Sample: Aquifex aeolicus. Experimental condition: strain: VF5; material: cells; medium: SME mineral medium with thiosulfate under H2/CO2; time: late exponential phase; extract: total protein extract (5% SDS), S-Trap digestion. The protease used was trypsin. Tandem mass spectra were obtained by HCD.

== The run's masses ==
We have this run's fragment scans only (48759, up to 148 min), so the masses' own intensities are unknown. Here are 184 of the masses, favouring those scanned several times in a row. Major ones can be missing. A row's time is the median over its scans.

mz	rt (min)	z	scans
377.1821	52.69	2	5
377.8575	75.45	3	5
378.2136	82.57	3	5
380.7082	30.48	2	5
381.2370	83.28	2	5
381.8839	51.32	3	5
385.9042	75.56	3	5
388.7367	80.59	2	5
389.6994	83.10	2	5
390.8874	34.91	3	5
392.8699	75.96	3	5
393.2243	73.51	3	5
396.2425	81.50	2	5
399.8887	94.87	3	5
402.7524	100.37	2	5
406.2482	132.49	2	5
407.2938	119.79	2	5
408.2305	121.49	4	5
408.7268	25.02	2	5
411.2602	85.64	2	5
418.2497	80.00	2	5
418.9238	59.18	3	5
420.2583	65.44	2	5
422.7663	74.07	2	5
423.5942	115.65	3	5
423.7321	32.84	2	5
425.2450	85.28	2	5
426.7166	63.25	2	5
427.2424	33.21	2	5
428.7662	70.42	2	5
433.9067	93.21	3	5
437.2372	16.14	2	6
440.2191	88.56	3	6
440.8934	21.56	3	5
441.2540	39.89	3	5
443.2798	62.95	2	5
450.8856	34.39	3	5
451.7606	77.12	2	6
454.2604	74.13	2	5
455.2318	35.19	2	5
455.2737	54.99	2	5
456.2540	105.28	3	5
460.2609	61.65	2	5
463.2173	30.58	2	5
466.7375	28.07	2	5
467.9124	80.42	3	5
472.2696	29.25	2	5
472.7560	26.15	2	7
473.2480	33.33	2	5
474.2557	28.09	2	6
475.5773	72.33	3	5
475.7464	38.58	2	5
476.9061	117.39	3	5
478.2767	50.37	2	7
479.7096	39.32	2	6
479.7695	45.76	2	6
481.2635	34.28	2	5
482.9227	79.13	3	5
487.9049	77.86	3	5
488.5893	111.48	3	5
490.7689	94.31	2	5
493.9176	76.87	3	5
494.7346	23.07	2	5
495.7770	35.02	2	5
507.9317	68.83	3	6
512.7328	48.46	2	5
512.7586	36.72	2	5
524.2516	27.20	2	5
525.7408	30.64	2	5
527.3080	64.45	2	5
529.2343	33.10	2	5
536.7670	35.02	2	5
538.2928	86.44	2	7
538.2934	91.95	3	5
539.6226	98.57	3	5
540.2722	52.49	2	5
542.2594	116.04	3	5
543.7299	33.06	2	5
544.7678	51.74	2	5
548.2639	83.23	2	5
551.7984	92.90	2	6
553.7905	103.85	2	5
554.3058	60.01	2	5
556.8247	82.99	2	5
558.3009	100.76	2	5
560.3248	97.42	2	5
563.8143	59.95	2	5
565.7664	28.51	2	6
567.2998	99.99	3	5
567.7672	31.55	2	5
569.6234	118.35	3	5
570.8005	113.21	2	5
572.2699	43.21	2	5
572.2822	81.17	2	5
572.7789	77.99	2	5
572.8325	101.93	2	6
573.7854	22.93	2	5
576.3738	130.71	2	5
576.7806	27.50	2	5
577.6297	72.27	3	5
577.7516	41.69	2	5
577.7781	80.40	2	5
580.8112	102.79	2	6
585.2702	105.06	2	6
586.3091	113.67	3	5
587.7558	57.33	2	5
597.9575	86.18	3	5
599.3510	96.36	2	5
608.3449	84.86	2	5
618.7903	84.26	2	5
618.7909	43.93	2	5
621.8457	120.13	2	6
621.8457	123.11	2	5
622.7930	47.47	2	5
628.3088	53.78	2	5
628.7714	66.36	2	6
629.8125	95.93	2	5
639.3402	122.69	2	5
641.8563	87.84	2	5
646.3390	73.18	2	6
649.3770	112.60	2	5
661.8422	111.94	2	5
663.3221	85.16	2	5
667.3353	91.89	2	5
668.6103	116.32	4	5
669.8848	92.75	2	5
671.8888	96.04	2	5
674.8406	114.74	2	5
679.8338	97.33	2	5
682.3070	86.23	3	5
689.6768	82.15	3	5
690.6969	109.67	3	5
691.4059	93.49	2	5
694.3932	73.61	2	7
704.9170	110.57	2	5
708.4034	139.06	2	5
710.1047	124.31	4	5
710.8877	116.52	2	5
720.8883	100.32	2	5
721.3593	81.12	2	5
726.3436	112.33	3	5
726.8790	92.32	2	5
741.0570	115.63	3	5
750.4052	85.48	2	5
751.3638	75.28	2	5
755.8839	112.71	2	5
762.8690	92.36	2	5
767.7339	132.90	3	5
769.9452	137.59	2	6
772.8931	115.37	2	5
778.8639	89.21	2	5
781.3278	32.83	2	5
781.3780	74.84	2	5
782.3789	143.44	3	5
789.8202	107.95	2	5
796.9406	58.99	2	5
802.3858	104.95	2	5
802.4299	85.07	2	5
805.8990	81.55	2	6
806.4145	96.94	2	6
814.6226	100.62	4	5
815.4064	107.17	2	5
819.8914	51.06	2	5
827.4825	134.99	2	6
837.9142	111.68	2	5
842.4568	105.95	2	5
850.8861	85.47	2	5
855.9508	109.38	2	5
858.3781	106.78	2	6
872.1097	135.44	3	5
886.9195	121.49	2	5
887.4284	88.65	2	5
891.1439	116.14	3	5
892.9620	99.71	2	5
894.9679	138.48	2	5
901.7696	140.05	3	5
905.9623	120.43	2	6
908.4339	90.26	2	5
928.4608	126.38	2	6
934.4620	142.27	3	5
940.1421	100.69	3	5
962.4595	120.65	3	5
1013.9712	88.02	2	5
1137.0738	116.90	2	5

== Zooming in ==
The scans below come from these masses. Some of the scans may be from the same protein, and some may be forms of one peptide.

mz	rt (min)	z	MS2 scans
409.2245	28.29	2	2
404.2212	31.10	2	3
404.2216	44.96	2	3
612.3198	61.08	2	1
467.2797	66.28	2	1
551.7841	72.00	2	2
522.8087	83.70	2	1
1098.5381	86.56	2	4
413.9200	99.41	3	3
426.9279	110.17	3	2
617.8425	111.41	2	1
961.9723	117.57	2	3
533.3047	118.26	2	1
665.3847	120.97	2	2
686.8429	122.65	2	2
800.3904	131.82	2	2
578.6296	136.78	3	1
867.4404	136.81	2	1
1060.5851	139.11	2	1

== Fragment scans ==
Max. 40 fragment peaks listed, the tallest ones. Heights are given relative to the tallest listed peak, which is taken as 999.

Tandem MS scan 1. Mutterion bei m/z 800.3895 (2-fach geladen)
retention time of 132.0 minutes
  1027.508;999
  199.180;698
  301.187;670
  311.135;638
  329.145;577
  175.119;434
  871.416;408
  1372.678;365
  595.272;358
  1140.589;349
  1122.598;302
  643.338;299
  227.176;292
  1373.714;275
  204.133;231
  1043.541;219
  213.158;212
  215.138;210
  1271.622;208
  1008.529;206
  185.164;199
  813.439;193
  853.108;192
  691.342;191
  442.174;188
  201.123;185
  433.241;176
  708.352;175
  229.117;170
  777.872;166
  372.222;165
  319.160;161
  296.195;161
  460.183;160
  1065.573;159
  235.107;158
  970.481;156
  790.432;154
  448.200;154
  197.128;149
Candidates, best first:
1. EAQMIGVYLFEDGK - 99%
Source protein: Small ribosomal subunit biogenesis GTPase RsgA (rsgA, O66555)
Ions assigned: y2+ 204.133 | b3-H2O+ 311.135 | y3+ 319.160 | b3+ 329.145 | int IGVY 433.241 | b4-H2O+ 442.174 | y4+ 448.200 | b4+ 460.183 | y5+ 595.272 | y12-H2O++ 691.342 | y6+ 708.352 | y7+ 871.416 | y8+ 970.481 | y9+ 1027.508 | y10+ 1140.589 | y11+ 1271.622
Probably co-isolated: IISYGFQASLFAPGK (2+), giving b2+ 227.176 | y3+ 301.187 | y4+ 372.222 | y10+ 1065.573 | y13+ 1372.678

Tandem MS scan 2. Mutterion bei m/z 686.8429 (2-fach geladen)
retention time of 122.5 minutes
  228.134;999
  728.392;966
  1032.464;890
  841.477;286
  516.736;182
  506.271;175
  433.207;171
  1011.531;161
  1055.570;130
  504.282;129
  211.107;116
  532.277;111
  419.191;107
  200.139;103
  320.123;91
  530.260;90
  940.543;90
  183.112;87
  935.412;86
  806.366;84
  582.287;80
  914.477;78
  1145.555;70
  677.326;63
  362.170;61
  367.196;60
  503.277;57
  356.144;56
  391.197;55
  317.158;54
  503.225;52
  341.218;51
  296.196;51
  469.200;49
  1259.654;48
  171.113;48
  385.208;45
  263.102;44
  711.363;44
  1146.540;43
Candidates, best first:
1. LNIPEEFYGYK - 99%
Source protein: Transcriptional regulator (FurR family) (furR1, O67261)
Ions assigned: a2+ 200.139 | b2-NH3+ 211.107 | b2+ 228.134 | b3+ 341.218 | int PEE 356.144 | y3+ 367.196 | y8++ 516.736 | y4+ 530.260 | y5+ 677.326 | y6+ 806.366 | y7+ 935.412 | y8+ 1032.464 | y9+ 1145.555
Probably co-isolated: LGFDVIPQENLK (2+), giving b2+ 171.113 | b4+ 433.207 | b5+ 532.277 | y6+ 728.392 | y7+ 841.477 | y8+ 940.543 | y9+ 1055.570 | y11+ 1259.654

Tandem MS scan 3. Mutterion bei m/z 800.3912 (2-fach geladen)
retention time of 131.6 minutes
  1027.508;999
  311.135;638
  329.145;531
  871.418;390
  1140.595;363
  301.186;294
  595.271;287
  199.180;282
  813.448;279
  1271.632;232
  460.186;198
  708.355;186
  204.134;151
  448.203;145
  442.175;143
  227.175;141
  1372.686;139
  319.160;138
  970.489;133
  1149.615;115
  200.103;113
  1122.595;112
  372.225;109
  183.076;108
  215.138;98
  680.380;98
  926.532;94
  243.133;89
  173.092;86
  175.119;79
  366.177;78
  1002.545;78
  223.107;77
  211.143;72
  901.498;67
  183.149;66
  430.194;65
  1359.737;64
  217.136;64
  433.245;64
Same precursor as scan 1 and at about the same time. Shared peaks include scan 1's y4+, y5+, y6+, y7+, y8+, y9+, y10+ and y11+.
Candidates, best first:
1. EAQMIGVYLFEDGK - 99%
Source protein: Small ribosomal subunit biogenesis GTPase RsgA (rsgA, O66555)
Ions assigned: a2+ 173.092 | b2-H2O+ 183.076 | int AQ 200.103 | y2+ 204.134 | b3-H2O+ 311.135 | y3+ 319.160 | b3+ 329.145 | y4-H2O+ 430.194 | int IGVY 433.245 | b4-H2O+ 442.175 | y4+ 448.203 | b4+ 460.186 | y5+ 595.271 | y6+ 708.355 | y7+ 871.418 | y8+ 970.489 | y9+ 1027.508 | y10+ 1140.595 | y11+ 1271.632
Probably co-isolated: IISYGFQASLFAPGK (2+), giving b2+ 227.175 | y3+ 301.186 | y4+ 372.225 | y11+ 1122.595 | y13+ 1372.686

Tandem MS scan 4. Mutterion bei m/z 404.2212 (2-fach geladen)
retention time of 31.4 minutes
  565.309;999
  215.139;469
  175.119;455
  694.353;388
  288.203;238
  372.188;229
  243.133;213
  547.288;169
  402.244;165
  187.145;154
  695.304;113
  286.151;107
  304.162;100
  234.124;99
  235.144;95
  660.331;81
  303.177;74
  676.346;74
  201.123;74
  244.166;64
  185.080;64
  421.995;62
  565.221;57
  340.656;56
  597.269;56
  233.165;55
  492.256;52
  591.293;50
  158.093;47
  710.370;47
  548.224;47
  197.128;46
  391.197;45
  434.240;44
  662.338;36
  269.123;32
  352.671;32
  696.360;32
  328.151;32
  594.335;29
Candidates, best first:
1. LEFATAR - 80%
Source protein: A-adding tRNA nucleotidyltransferase (aq_411, O66728), if the peptide is right
Ions assigned: y1-NH3+ 158.093 | y1+ 175.119 | a2+ 215.139 | b2+ 243.133 | b3-H2O+ 372.188 | int FATA 391.197 | y5+ 565.309 | y6-H2O+ 676.346 | y6+ 694.353

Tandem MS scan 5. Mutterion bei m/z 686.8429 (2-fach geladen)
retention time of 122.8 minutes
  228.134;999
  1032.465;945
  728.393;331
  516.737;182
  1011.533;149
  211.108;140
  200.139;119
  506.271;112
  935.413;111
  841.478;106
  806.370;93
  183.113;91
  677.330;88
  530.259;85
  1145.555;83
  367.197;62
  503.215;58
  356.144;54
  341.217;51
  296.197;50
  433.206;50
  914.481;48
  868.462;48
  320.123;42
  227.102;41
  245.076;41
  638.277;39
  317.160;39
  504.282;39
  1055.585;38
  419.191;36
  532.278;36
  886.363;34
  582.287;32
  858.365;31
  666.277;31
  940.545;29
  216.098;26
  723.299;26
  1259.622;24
The same precursor as scan 2 and at about the same time. Recurring here: that scan's y3+, y4+, y5+, y6+, y7+, y8+, y8++ and y9+.
Candidates, best first:
1. LNIPEEFYGYK - 99%
Source protein: Transcriptional regulator (FurR family) (furR1, O67261)
Ions assigned: a2+ 200.139 | b2-NH3+ 211.108 | int PE 227.102 | b2+ 228.134 | b3+ 341.217 | int PEE 356.144 | y3+ 367.197 | int PEEF 503.215 | y8++ 516.737 | y4+ 530.259 | int PEEFY 666.277 | y5+ 677.330 | int PEEFYG 723.299 | y6+ 806.370 | y7+ 935.413 | y8+ 1032.465 | y9+ 1145.555
Probably co-isolated: LGFDVIPQENLK (2+), giving b4+ 433.206 | b5+ 532.278 | y6+ 728.393 | y7+ 841.478 | y8+ 940.545

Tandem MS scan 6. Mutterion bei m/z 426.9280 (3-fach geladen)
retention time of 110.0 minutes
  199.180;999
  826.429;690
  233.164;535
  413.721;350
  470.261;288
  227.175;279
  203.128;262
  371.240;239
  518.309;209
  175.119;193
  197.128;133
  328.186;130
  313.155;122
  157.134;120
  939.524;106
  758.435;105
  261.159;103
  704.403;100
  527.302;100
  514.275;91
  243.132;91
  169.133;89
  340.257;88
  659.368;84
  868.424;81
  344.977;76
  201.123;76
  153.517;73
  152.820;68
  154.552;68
Candidates, best first:
1. LILLGGGHFPVR - 99%
Source protein: AB hydrolase-1 domain-containing protein (aq_2138, O67895)
Ions assigned: int PV-CO 169.133 | y1+ 175.119 | int PV 197.128 | a2+ 199.180 | b2+ 227.175 | y5++ 328.186 | b3+ 340.257 | y3+ 371.240 | y8++ 413.721 | y9++ 470.261 | y4+ 518.309 | y8+ 826.429 | y9+ 939.524

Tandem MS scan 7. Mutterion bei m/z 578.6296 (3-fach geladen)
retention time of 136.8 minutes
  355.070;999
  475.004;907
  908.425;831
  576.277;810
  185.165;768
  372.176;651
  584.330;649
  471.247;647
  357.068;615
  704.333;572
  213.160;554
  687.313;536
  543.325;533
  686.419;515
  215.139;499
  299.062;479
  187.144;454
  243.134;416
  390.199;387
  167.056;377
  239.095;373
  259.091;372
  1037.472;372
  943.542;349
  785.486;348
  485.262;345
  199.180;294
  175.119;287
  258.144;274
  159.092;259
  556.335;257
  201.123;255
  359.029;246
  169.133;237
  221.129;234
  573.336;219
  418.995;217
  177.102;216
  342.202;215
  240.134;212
Candidates, best first:
1. VLEEIIEGFQWNEK - 99%
Source protein: A-adding tRNA nucleotidyltransferase (aq_411, O66728)
Ions assigned: imm W 159.092 | a2+ 185.165 | b2+ 213.160 | y2-H2O+ 258.144 | b3+ 342.202 | int LEE 372.176 | y3+ 390.199 | b4+ 471.247 | int LEEI 485.262 | a5+ 556.335 | y4+ 576.277 | b5+ 584.330 | y5-NH3+ 687.313 | y5+ 704.333 | y7+ 908.425 | y8+ 1037.472

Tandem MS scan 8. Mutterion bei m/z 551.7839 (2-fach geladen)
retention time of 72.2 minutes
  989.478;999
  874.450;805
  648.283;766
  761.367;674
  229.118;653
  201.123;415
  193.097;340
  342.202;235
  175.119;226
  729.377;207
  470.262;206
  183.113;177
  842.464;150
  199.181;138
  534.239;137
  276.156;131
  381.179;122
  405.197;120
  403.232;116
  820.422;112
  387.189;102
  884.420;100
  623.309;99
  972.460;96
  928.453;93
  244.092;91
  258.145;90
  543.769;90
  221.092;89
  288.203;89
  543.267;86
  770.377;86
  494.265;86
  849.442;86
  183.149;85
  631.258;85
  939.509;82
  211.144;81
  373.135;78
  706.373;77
Candidates, best first:
1. IDLLNEEEK - 99%
Source protein: Small ribosomal subunit biogenesis GTPase RsgA (rsgA, O66555)
Ions assigned: a2+ 201.123 | b2+ 229.118 | int NE 244.092 | y2-H2O+ 258.145 | y2+ 276.156 | b3+ 342.202 | int NEE 373.135 | y3-H2O+ 387.189 | y3+ 405.197 | int LLNE 470.262 | y4+ 534.239 | precursor-NH3++ 543.267 | precursor-NH3++ 13C 543.769 | y5-NH3+ 631.258 | y5+ 648.283 | y6+ 761.367 | y7+ 874.450 | y8-NH3+ 972.460 | y8+ 989.478
Probably co-isolated: GYNFELSM[+15.9949]K (2+), giving b2+ 221.092 | y3+ 381.179 | y4+ 494.265 | y5+ 623.309 | y6+ 770.377 | y7+ 884.420

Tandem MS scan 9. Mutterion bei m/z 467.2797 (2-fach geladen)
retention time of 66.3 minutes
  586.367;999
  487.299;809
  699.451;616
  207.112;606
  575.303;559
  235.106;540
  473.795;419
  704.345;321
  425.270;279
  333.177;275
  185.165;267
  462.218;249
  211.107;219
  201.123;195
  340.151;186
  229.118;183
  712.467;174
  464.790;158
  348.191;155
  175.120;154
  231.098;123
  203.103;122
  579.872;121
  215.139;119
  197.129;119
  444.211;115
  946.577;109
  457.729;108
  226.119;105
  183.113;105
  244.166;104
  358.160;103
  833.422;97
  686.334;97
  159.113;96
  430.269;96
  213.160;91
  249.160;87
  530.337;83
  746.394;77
Candidates, best first:
1. AYIVGGVVR - 99%
Source protein: A-adding tRNA nucleotidyltransferase (aq_411, O66728)
Ions assigned: y1+ 175.120 | int IV-CO 185.165 | a2+ 207.112 | int IV 213.160 | b2+ 235.106 | b3+ 348.191 | y5+ 487.299 | y6+ 586.367 | y7+ 699.451

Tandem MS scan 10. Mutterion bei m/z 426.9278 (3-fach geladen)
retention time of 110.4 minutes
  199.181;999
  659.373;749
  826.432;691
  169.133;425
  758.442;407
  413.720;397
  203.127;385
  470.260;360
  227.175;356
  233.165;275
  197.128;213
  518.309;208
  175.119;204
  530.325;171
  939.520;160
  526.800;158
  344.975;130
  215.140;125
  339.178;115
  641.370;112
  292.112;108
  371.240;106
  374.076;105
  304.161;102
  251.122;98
The same precursor as scan 6 and at about the same time. Shared peaks include that scan's b2+, y1+, y3+, y4+, y8+, y8++, y9+ and y9++.
Candidates, best first:
1. LILLGGGHFPVR - 99%
Source protein: AB hydrolase-1 domain-containing protein (aq_2138, O67895)
Ions assigned: int PV-CO 169.133 | y1+ 175.119 | int PV 197.128 | a2+ 199.181 | b2+ 227.175 | y3+ 371.240 | y8++ 413.720 | y9++ 470.260 | y4+ 518.309 | y10++ 526.800 | y8+ 826.432 | y9+ 939.520

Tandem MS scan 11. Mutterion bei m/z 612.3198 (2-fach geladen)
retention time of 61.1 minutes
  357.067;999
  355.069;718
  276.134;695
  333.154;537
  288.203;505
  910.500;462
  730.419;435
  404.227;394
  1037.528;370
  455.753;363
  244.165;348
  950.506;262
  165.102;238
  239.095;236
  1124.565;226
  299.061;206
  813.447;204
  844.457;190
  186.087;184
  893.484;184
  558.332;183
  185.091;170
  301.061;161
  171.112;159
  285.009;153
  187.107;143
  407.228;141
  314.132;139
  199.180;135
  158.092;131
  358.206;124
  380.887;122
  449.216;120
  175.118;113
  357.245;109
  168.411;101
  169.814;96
Candidates, best first:
1. VSSGYTANVGLR - 99%
Source protein: ABC transporter permease (aq_1530, O67489)
Ions assigned: y1-NH3+ 158.092 | y1+ 175.118 | b2+ 187.107 | y2+ 288.203 | y5+ 558.332 | y7+ 730.419 | y8+ 893.484 | y9+ 950.506 | y10+ 1037.528 | y11+ 1124.565

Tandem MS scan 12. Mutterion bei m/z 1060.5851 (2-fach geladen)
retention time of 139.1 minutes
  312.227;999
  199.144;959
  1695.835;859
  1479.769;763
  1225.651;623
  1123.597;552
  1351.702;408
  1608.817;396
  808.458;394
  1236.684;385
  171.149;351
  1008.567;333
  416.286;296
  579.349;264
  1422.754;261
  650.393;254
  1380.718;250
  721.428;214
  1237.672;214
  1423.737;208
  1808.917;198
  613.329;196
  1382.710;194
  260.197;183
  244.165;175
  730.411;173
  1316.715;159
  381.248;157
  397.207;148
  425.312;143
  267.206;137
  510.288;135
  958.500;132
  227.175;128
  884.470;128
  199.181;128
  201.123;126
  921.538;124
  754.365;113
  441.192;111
Candidates, best first:
1. VVILSEGADLDSLSAAYGVLK - 90%
Source protein: A-adding tRNA nucleotidyltransferase (aq_411, O66728)
Ions assigned: a2+ 171.149 | b2+ 199.144 | int IL-CO 199.181 | int LS 201.123 | int IL 227.175 | y2+ 260.197 | b3+ 312.227 | y4+ 416.286 | b4+ 425.312 | y5+ 579.349 | y6+ 650.393 | y7+ 721.428 | y8+ 808.458 | b9+ 884.470 | y9+ 921.538 | y10+ 1008.567 | y11+ 1123.597 | y12+ 1236.684 | y13+ 1351.702 | y14+ 1422.754 | y15+ 1479.769 | y16+ 1608.817 | y17+ 1695.835 | y18+ 1808.917

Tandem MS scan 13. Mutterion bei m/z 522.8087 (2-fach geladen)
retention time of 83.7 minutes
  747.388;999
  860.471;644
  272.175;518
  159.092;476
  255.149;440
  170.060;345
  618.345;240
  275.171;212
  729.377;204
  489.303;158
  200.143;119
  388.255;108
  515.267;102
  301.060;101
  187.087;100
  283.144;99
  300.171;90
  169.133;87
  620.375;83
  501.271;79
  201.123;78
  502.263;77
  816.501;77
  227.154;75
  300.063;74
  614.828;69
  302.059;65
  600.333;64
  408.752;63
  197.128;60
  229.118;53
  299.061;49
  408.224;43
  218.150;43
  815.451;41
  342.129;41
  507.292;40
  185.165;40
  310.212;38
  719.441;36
Candidates, best first:
1. VEPVIVFNK - 90%
Source protein: Small ribosomal subunit biogenesis GTPase RsgA (rsgA, O66555)
Ions assigned: a2+ 201.123 | b2+ 229.118 | y3+ 408.224 | y7++ 408.752 | y4+ 507.292 | y5+ 620.375 | y6+ 719.441 | y7+ 816.501
Probably co-isolated: WLEETLGAK (2+), giving y2+ 218.150 | y3+ 275.171 | b2+ 300.171 | y4+ 388.255 | y5+ 489.303 | y6+ 618.345 | y7+ 747.388 | y8+ 860.471

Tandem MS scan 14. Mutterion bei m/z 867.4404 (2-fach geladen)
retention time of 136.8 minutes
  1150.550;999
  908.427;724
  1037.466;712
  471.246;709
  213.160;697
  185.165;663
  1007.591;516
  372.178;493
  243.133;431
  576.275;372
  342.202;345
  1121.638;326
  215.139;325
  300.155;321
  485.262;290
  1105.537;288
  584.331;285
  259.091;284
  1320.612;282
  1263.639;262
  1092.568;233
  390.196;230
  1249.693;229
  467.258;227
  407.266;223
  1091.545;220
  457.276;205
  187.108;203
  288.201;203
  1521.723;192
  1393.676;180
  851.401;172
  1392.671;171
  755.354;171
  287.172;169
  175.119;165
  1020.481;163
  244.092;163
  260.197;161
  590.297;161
Same neutral mass as scan 7, in a different charge state and at about the same time. Recurring here: scan 7's b2+, b3+, b4+, b5+, y3+, y4+, y7+ and y8+.
Candidates, best first:
1. VLEEIIEGFQWNEK - 99%
Source protein: A-adding tRNA nucleotidyltransferase (aq_411, O66728)
Ions assigned: a2+ 185.165 | b2+ 213.160 | int LE-CO 215.139 | int LE 243.133 | int NE 244.092 | int EE 259.091 | int IEG 300.155 | b3+ 342.202 | int LEE 372.178 | y3+ 390.196 | b4+ 471.246 | int LEEI 485.262 | y4+ 576.275 | b5+ 584.331 | y6+ 851.401 | y7+ 908.427 | y8+ 1037.466 | y9+ 1150.550 | y10+ 1263.639 | y11+ 1392.671 | y11+ 13C 1393.676 | y12+ 1521.723

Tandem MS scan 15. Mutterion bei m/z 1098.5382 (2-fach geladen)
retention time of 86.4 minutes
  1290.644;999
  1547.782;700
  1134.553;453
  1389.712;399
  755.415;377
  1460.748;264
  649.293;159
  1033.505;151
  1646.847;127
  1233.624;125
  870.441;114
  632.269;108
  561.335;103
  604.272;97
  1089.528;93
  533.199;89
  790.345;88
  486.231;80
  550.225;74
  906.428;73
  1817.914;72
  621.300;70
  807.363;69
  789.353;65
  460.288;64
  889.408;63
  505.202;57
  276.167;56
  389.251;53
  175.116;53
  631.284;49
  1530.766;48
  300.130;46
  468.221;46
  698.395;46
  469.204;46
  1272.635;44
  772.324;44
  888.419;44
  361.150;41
Candidates, best first: unassigned

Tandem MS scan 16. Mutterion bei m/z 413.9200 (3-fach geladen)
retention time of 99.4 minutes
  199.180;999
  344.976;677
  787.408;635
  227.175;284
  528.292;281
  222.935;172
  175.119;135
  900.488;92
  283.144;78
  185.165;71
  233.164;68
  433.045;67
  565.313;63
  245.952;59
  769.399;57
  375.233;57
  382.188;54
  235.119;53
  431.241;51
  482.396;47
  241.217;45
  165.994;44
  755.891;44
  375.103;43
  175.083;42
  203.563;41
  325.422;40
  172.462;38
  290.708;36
Candidates, best first:
1. LILIGTTPHFK - 99%
Source protein: AB hydrolase-1 domain-containing protein (aq_2138, O67895)
Ions assigned: a2+ 199.180 | b2+ 227.175 | int PH 235.119 | int PHF 382.188 | y3+ 431.241 | y4+ 528.292 | y7-H2O+ 769.399 | y7+ 787.408 | y8+ 900.488

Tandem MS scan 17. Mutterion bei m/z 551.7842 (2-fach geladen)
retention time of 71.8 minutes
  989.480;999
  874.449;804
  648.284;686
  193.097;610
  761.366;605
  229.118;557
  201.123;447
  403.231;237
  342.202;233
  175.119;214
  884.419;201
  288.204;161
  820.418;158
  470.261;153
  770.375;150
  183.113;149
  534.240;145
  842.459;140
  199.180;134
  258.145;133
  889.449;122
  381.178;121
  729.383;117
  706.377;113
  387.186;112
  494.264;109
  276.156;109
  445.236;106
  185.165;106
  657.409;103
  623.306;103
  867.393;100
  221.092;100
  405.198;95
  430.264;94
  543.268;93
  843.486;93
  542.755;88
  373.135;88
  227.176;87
Same precursor as scan 8 and at about the same time. Recurring here: scan 8's b3+, y2+, y3+, y4+, y5+, y6+, y7+ and y8+.
Candidates, best first:
1. IDLLNEEEK - 99%
Source protein: Small ribosomal subunit biogenesis GTPase RsgA (rsgA, O66555)
Ions assigned: int LL-CO 199.180 | a2+ 201.123 | int LL 227.176 | b2+ 229.118 | y2-H2O+ 258.145 | y2+ 276.156 | b3+ 342.202 | int NEE 373.135 | y3-H2O+ 387.186 | y3+ 405.198 | int LLNE 470.261 | y4+ 534.240 | precursor-NH3++ 543.268 | y5+ 648.284 | y6+ 761.366 | y7+ 874.449 | y8+ 989.480
Probably co-isolated: GYNFELSM[+15.9949]K (2+), giving b2+ 221.092 | y3+ 381.178 | y4+ 494.264 | y5+ 623.306 | y6+ 770.375 | y7+ 884.419

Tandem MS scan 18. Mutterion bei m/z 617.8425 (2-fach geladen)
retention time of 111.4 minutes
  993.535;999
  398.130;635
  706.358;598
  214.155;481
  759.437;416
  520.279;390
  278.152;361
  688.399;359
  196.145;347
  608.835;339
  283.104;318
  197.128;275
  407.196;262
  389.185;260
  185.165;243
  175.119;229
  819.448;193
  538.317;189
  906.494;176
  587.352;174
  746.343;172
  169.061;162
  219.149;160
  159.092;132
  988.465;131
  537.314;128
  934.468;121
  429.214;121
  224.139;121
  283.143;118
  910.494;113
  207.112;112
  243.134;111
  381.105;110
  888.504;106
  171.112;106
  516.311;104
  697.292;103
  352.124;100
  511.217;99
Candidates, best first:
1. QISFATAVLER - 99%
Source protein: A-adding tRNA nucleotidyltransferase (aq_411, O66728)
Ions assigned: y1+ 175.119 | a2+ 214.155 | b2-H2O+ 224.139 | y4+ 516.311 | y5+ 587.352 | precursor-H2O++ 608.835 | y6+ 688.399 | y7+ 759.437 | y8+ 906.494 | y9+ 993.535
Probably co-isolated: EGNDLWLEMK (2+), giving y2+ 278.152 | y3+ 407.196 | y4+ 520.279 | y5+ 706.358 | y6+ 819.448 | y7+ 934.468

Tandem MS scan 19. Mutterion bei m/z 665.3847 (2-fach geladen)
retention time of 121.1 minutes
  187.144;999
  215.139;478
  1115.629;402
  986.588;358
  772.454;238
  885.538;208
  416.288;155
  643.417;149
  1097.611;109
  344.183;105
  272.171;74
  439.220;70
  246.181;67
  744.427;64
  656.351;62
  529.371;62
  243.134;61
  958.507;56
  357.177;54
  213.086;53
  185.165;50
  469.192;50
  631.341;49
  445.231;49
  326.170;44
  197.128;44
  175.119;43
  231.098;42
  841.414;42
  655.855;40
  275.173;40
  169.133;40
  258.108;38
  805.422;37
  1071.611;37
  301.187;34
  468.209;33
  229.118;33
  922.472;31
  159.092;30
Candidates, best first:
1. TLETLENIGLVK - 99%
Source protein: Transcriptional regulator (FurR family) (furR1, O67261)
Ions assigned: a2+ 187.144 | b2-H2O+ 197.128 | int ET-H2O 213.086 | b2+ 215.139 | int ET 231.098 | int LE 243.134 | y2+ 246.181 | b3-H2O+ 326.170 | b3+ 344.183 | int LEN 357.177 | y4+ 416.288 | b4+ 445.231 | y5+ 529.371 | y6+ 643.417 | y7+ 772.454 | y8+ 885.538 | y9+ 986.588 | y10-H2O+ 1097.611 | y10+ 1115.629

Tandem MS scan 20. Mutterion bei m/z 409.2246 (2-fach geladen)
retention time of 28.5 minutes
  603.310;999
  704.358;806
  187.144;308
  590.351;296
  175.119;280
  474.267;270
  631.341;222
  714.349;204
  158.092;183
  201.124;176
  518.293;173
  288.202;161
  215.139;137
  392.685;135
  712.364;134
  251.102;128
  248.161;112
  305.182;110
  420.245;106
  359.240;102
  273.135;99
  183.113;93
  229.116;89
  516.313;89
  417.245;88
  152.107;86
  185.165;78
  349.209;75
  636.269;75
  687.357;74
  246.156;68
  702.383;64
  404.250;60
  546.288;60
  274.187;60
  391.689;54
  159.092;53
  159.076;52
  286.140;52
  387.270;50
Candidates, best first:
1. LTGEELR - 95%
Source protein: Small ribosomal subunit biogenesis GTPase RsgA (rsgA, O66555)
Ions assigned: y1-NH3+ 158.092 | int TG 159.076 | y1+ 175.119 | a2+ 187.144 | b2+ 215.139 | y2+ 288.202 | y3+ 417.245 | y4+ 546.288 | y5+ 603.310 | y6+ 704.358

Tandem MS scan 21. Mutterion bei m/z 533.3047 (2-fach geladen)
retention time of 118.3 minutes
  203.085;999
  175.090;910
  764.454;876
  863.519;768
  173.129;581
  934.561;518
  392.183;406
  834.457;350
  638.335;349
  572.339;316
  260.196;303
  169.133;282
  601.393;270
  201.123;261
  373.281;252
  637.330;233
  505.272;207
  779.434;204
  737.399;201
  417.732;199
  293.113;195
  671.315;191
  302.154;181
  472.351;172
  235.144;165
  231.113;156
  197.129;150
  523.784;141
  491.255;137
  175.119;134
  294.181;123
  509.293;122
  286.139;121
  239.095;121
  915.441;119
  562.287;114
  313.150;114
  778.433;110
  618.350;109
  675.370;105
Candidates, best first:
1. MAVYEVLLK - 99%
Source protein: Transcriptional regulator (FurR family) (furR1, O67261)
Ions assigned: a2+ 175.090 | b2+ 203.085 | y2+ 260.196 | int YE 293.113 | b3+ 302.154 | y3+ 373.281 | int VYE 392.183 | y4+ 472.351 | y5+ 601.393 | y6+ 764.454 | y7+ 863.519 | y8+ 934.561

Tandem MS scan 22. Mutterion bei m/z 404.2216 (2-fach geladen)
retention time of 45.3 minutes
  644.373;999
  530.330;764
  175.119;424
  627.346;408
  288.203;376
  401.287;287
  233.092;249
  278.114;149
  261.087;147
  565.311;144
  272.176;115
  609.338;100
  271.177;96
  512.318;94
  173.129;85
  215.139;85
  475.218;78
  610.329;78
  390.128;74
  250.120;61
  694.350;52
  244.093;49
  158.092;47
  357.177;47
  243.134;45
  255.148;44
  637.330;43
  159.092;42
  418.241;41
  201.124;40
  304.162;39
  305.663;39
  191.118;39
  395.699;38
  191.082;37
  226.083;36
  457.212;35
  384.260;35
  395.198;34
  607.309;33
Candidates, best first:
1. LEFATAR - 90%
Source protein: A-adding tRNA nucleotidyltransferase (aq_411, O66728)
Ions assigned: y1-NH3+ 158.092 | y1+ 175.119 | a2+ 215.139 | b2+ 243.134 | y4+ 418.241 | y5+ 565.311 | y6+ 694.350

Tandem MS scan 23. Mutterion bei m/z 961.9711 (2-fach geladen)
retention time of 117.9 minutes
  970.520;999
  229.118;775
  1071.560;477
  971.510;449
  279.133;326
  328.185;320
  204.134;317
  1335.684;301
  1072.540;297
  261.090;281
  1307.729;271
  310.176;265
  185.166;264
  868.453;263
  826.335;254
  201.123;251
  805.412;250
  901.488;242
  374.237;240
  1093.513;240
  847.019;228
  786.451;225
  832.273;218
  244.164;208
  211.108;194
Candidates, best first:
1. EVVMETYTPEQIEAVGK - 90%
Source protein: A-adding tRNA nucleotidyltransferase (aq_411, O66728)
Ions assigned: a2+ 201.123 | y2+ 204.134 | b2-H2O+ 211.108 | b2+ 229.118 | int ME 261.090 | b3-H2O+ 310.176 | b3+ 328.185 | y4+ 374.237 | y9+ 970.520 | y10+ 1071.560 | y12+ 1335.684

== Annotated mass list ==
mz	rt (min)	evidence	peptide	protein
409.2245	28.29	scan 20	LTGEELR	rsgA
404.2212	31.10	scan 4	LEFATAR (uncertain)	aq_411, if the peptide is right
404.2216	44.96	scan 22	LEFATAR	aq_411
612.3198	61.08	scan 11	VSSGYTANVGLR	ABC transporter permease (O67489)
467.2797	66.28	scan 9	AYIVGGVVR	aq_411
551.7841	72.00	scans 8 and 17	IDLLNEEEK	rsgA
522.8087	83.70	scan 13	VEPVIVFNK	rsgA
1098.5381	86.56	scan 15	no label	-
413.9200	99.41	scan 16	LILIGTTPHFK	AB hydrolase-1 domain-containing protein (O67895)
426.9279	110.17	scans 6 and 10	LILLGGGHFPVR	AB hydrolase-1 domain-containing protein (O67895)
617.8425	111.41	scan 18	QISFATAVLER	aq_411
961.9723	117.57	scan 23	EVVMETYTPEQIEAVGK	aq_411
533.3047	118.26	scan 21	MAVYEVLLK	furR1
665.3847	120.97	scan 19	TLETLENIGLVK	furR1
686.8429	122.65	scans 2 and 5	LNIPEEFYGYK	furR1
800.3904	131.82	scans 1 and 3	EAQMIGVYLFEDGK	rsgA
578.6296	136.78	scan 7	VLEEIIEGFQWNEK	aq_411
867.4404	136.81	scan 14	VLEEIIEGFQWNEK	aq_411
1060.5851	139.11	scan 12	VVILSEGADLDSLSAAYGVLK	aq_411

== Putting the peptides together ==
- Scans 1, 3, 8, 13, 17 and 20: 4 peptides of Small ribosomal subunit biogenesis GTPase RsgA (rsgA, O66555). These scans cover residues 15-28, 111-128 and 185-191 of its 302 residues.
- Scans 2, 5, 19 and 21: 3 peptides of Transcriptional regulator (FurR family) (furR1, O67261). These scans cover residues 27-35, 64-75 and 113-123 of its 144 residues.
- Scans 6, 10 and 16: 2 peptides of AB hydrolase-1 domain-containing protein (aq_2138, O67895). These scans cover residues 82-92 and 183-194 of its 207 residues.
- Scans 7, 9, 12, 14, 18, 22 and 23: 6 peptides of A-adding tRNA nucleotidyltransferase (aq_411, O66728). These scans cover residues 6-26, 172-188, 202-212, 454-462, 514-520 and 658-671 of its 824 residues. Scan 4 may belong here too.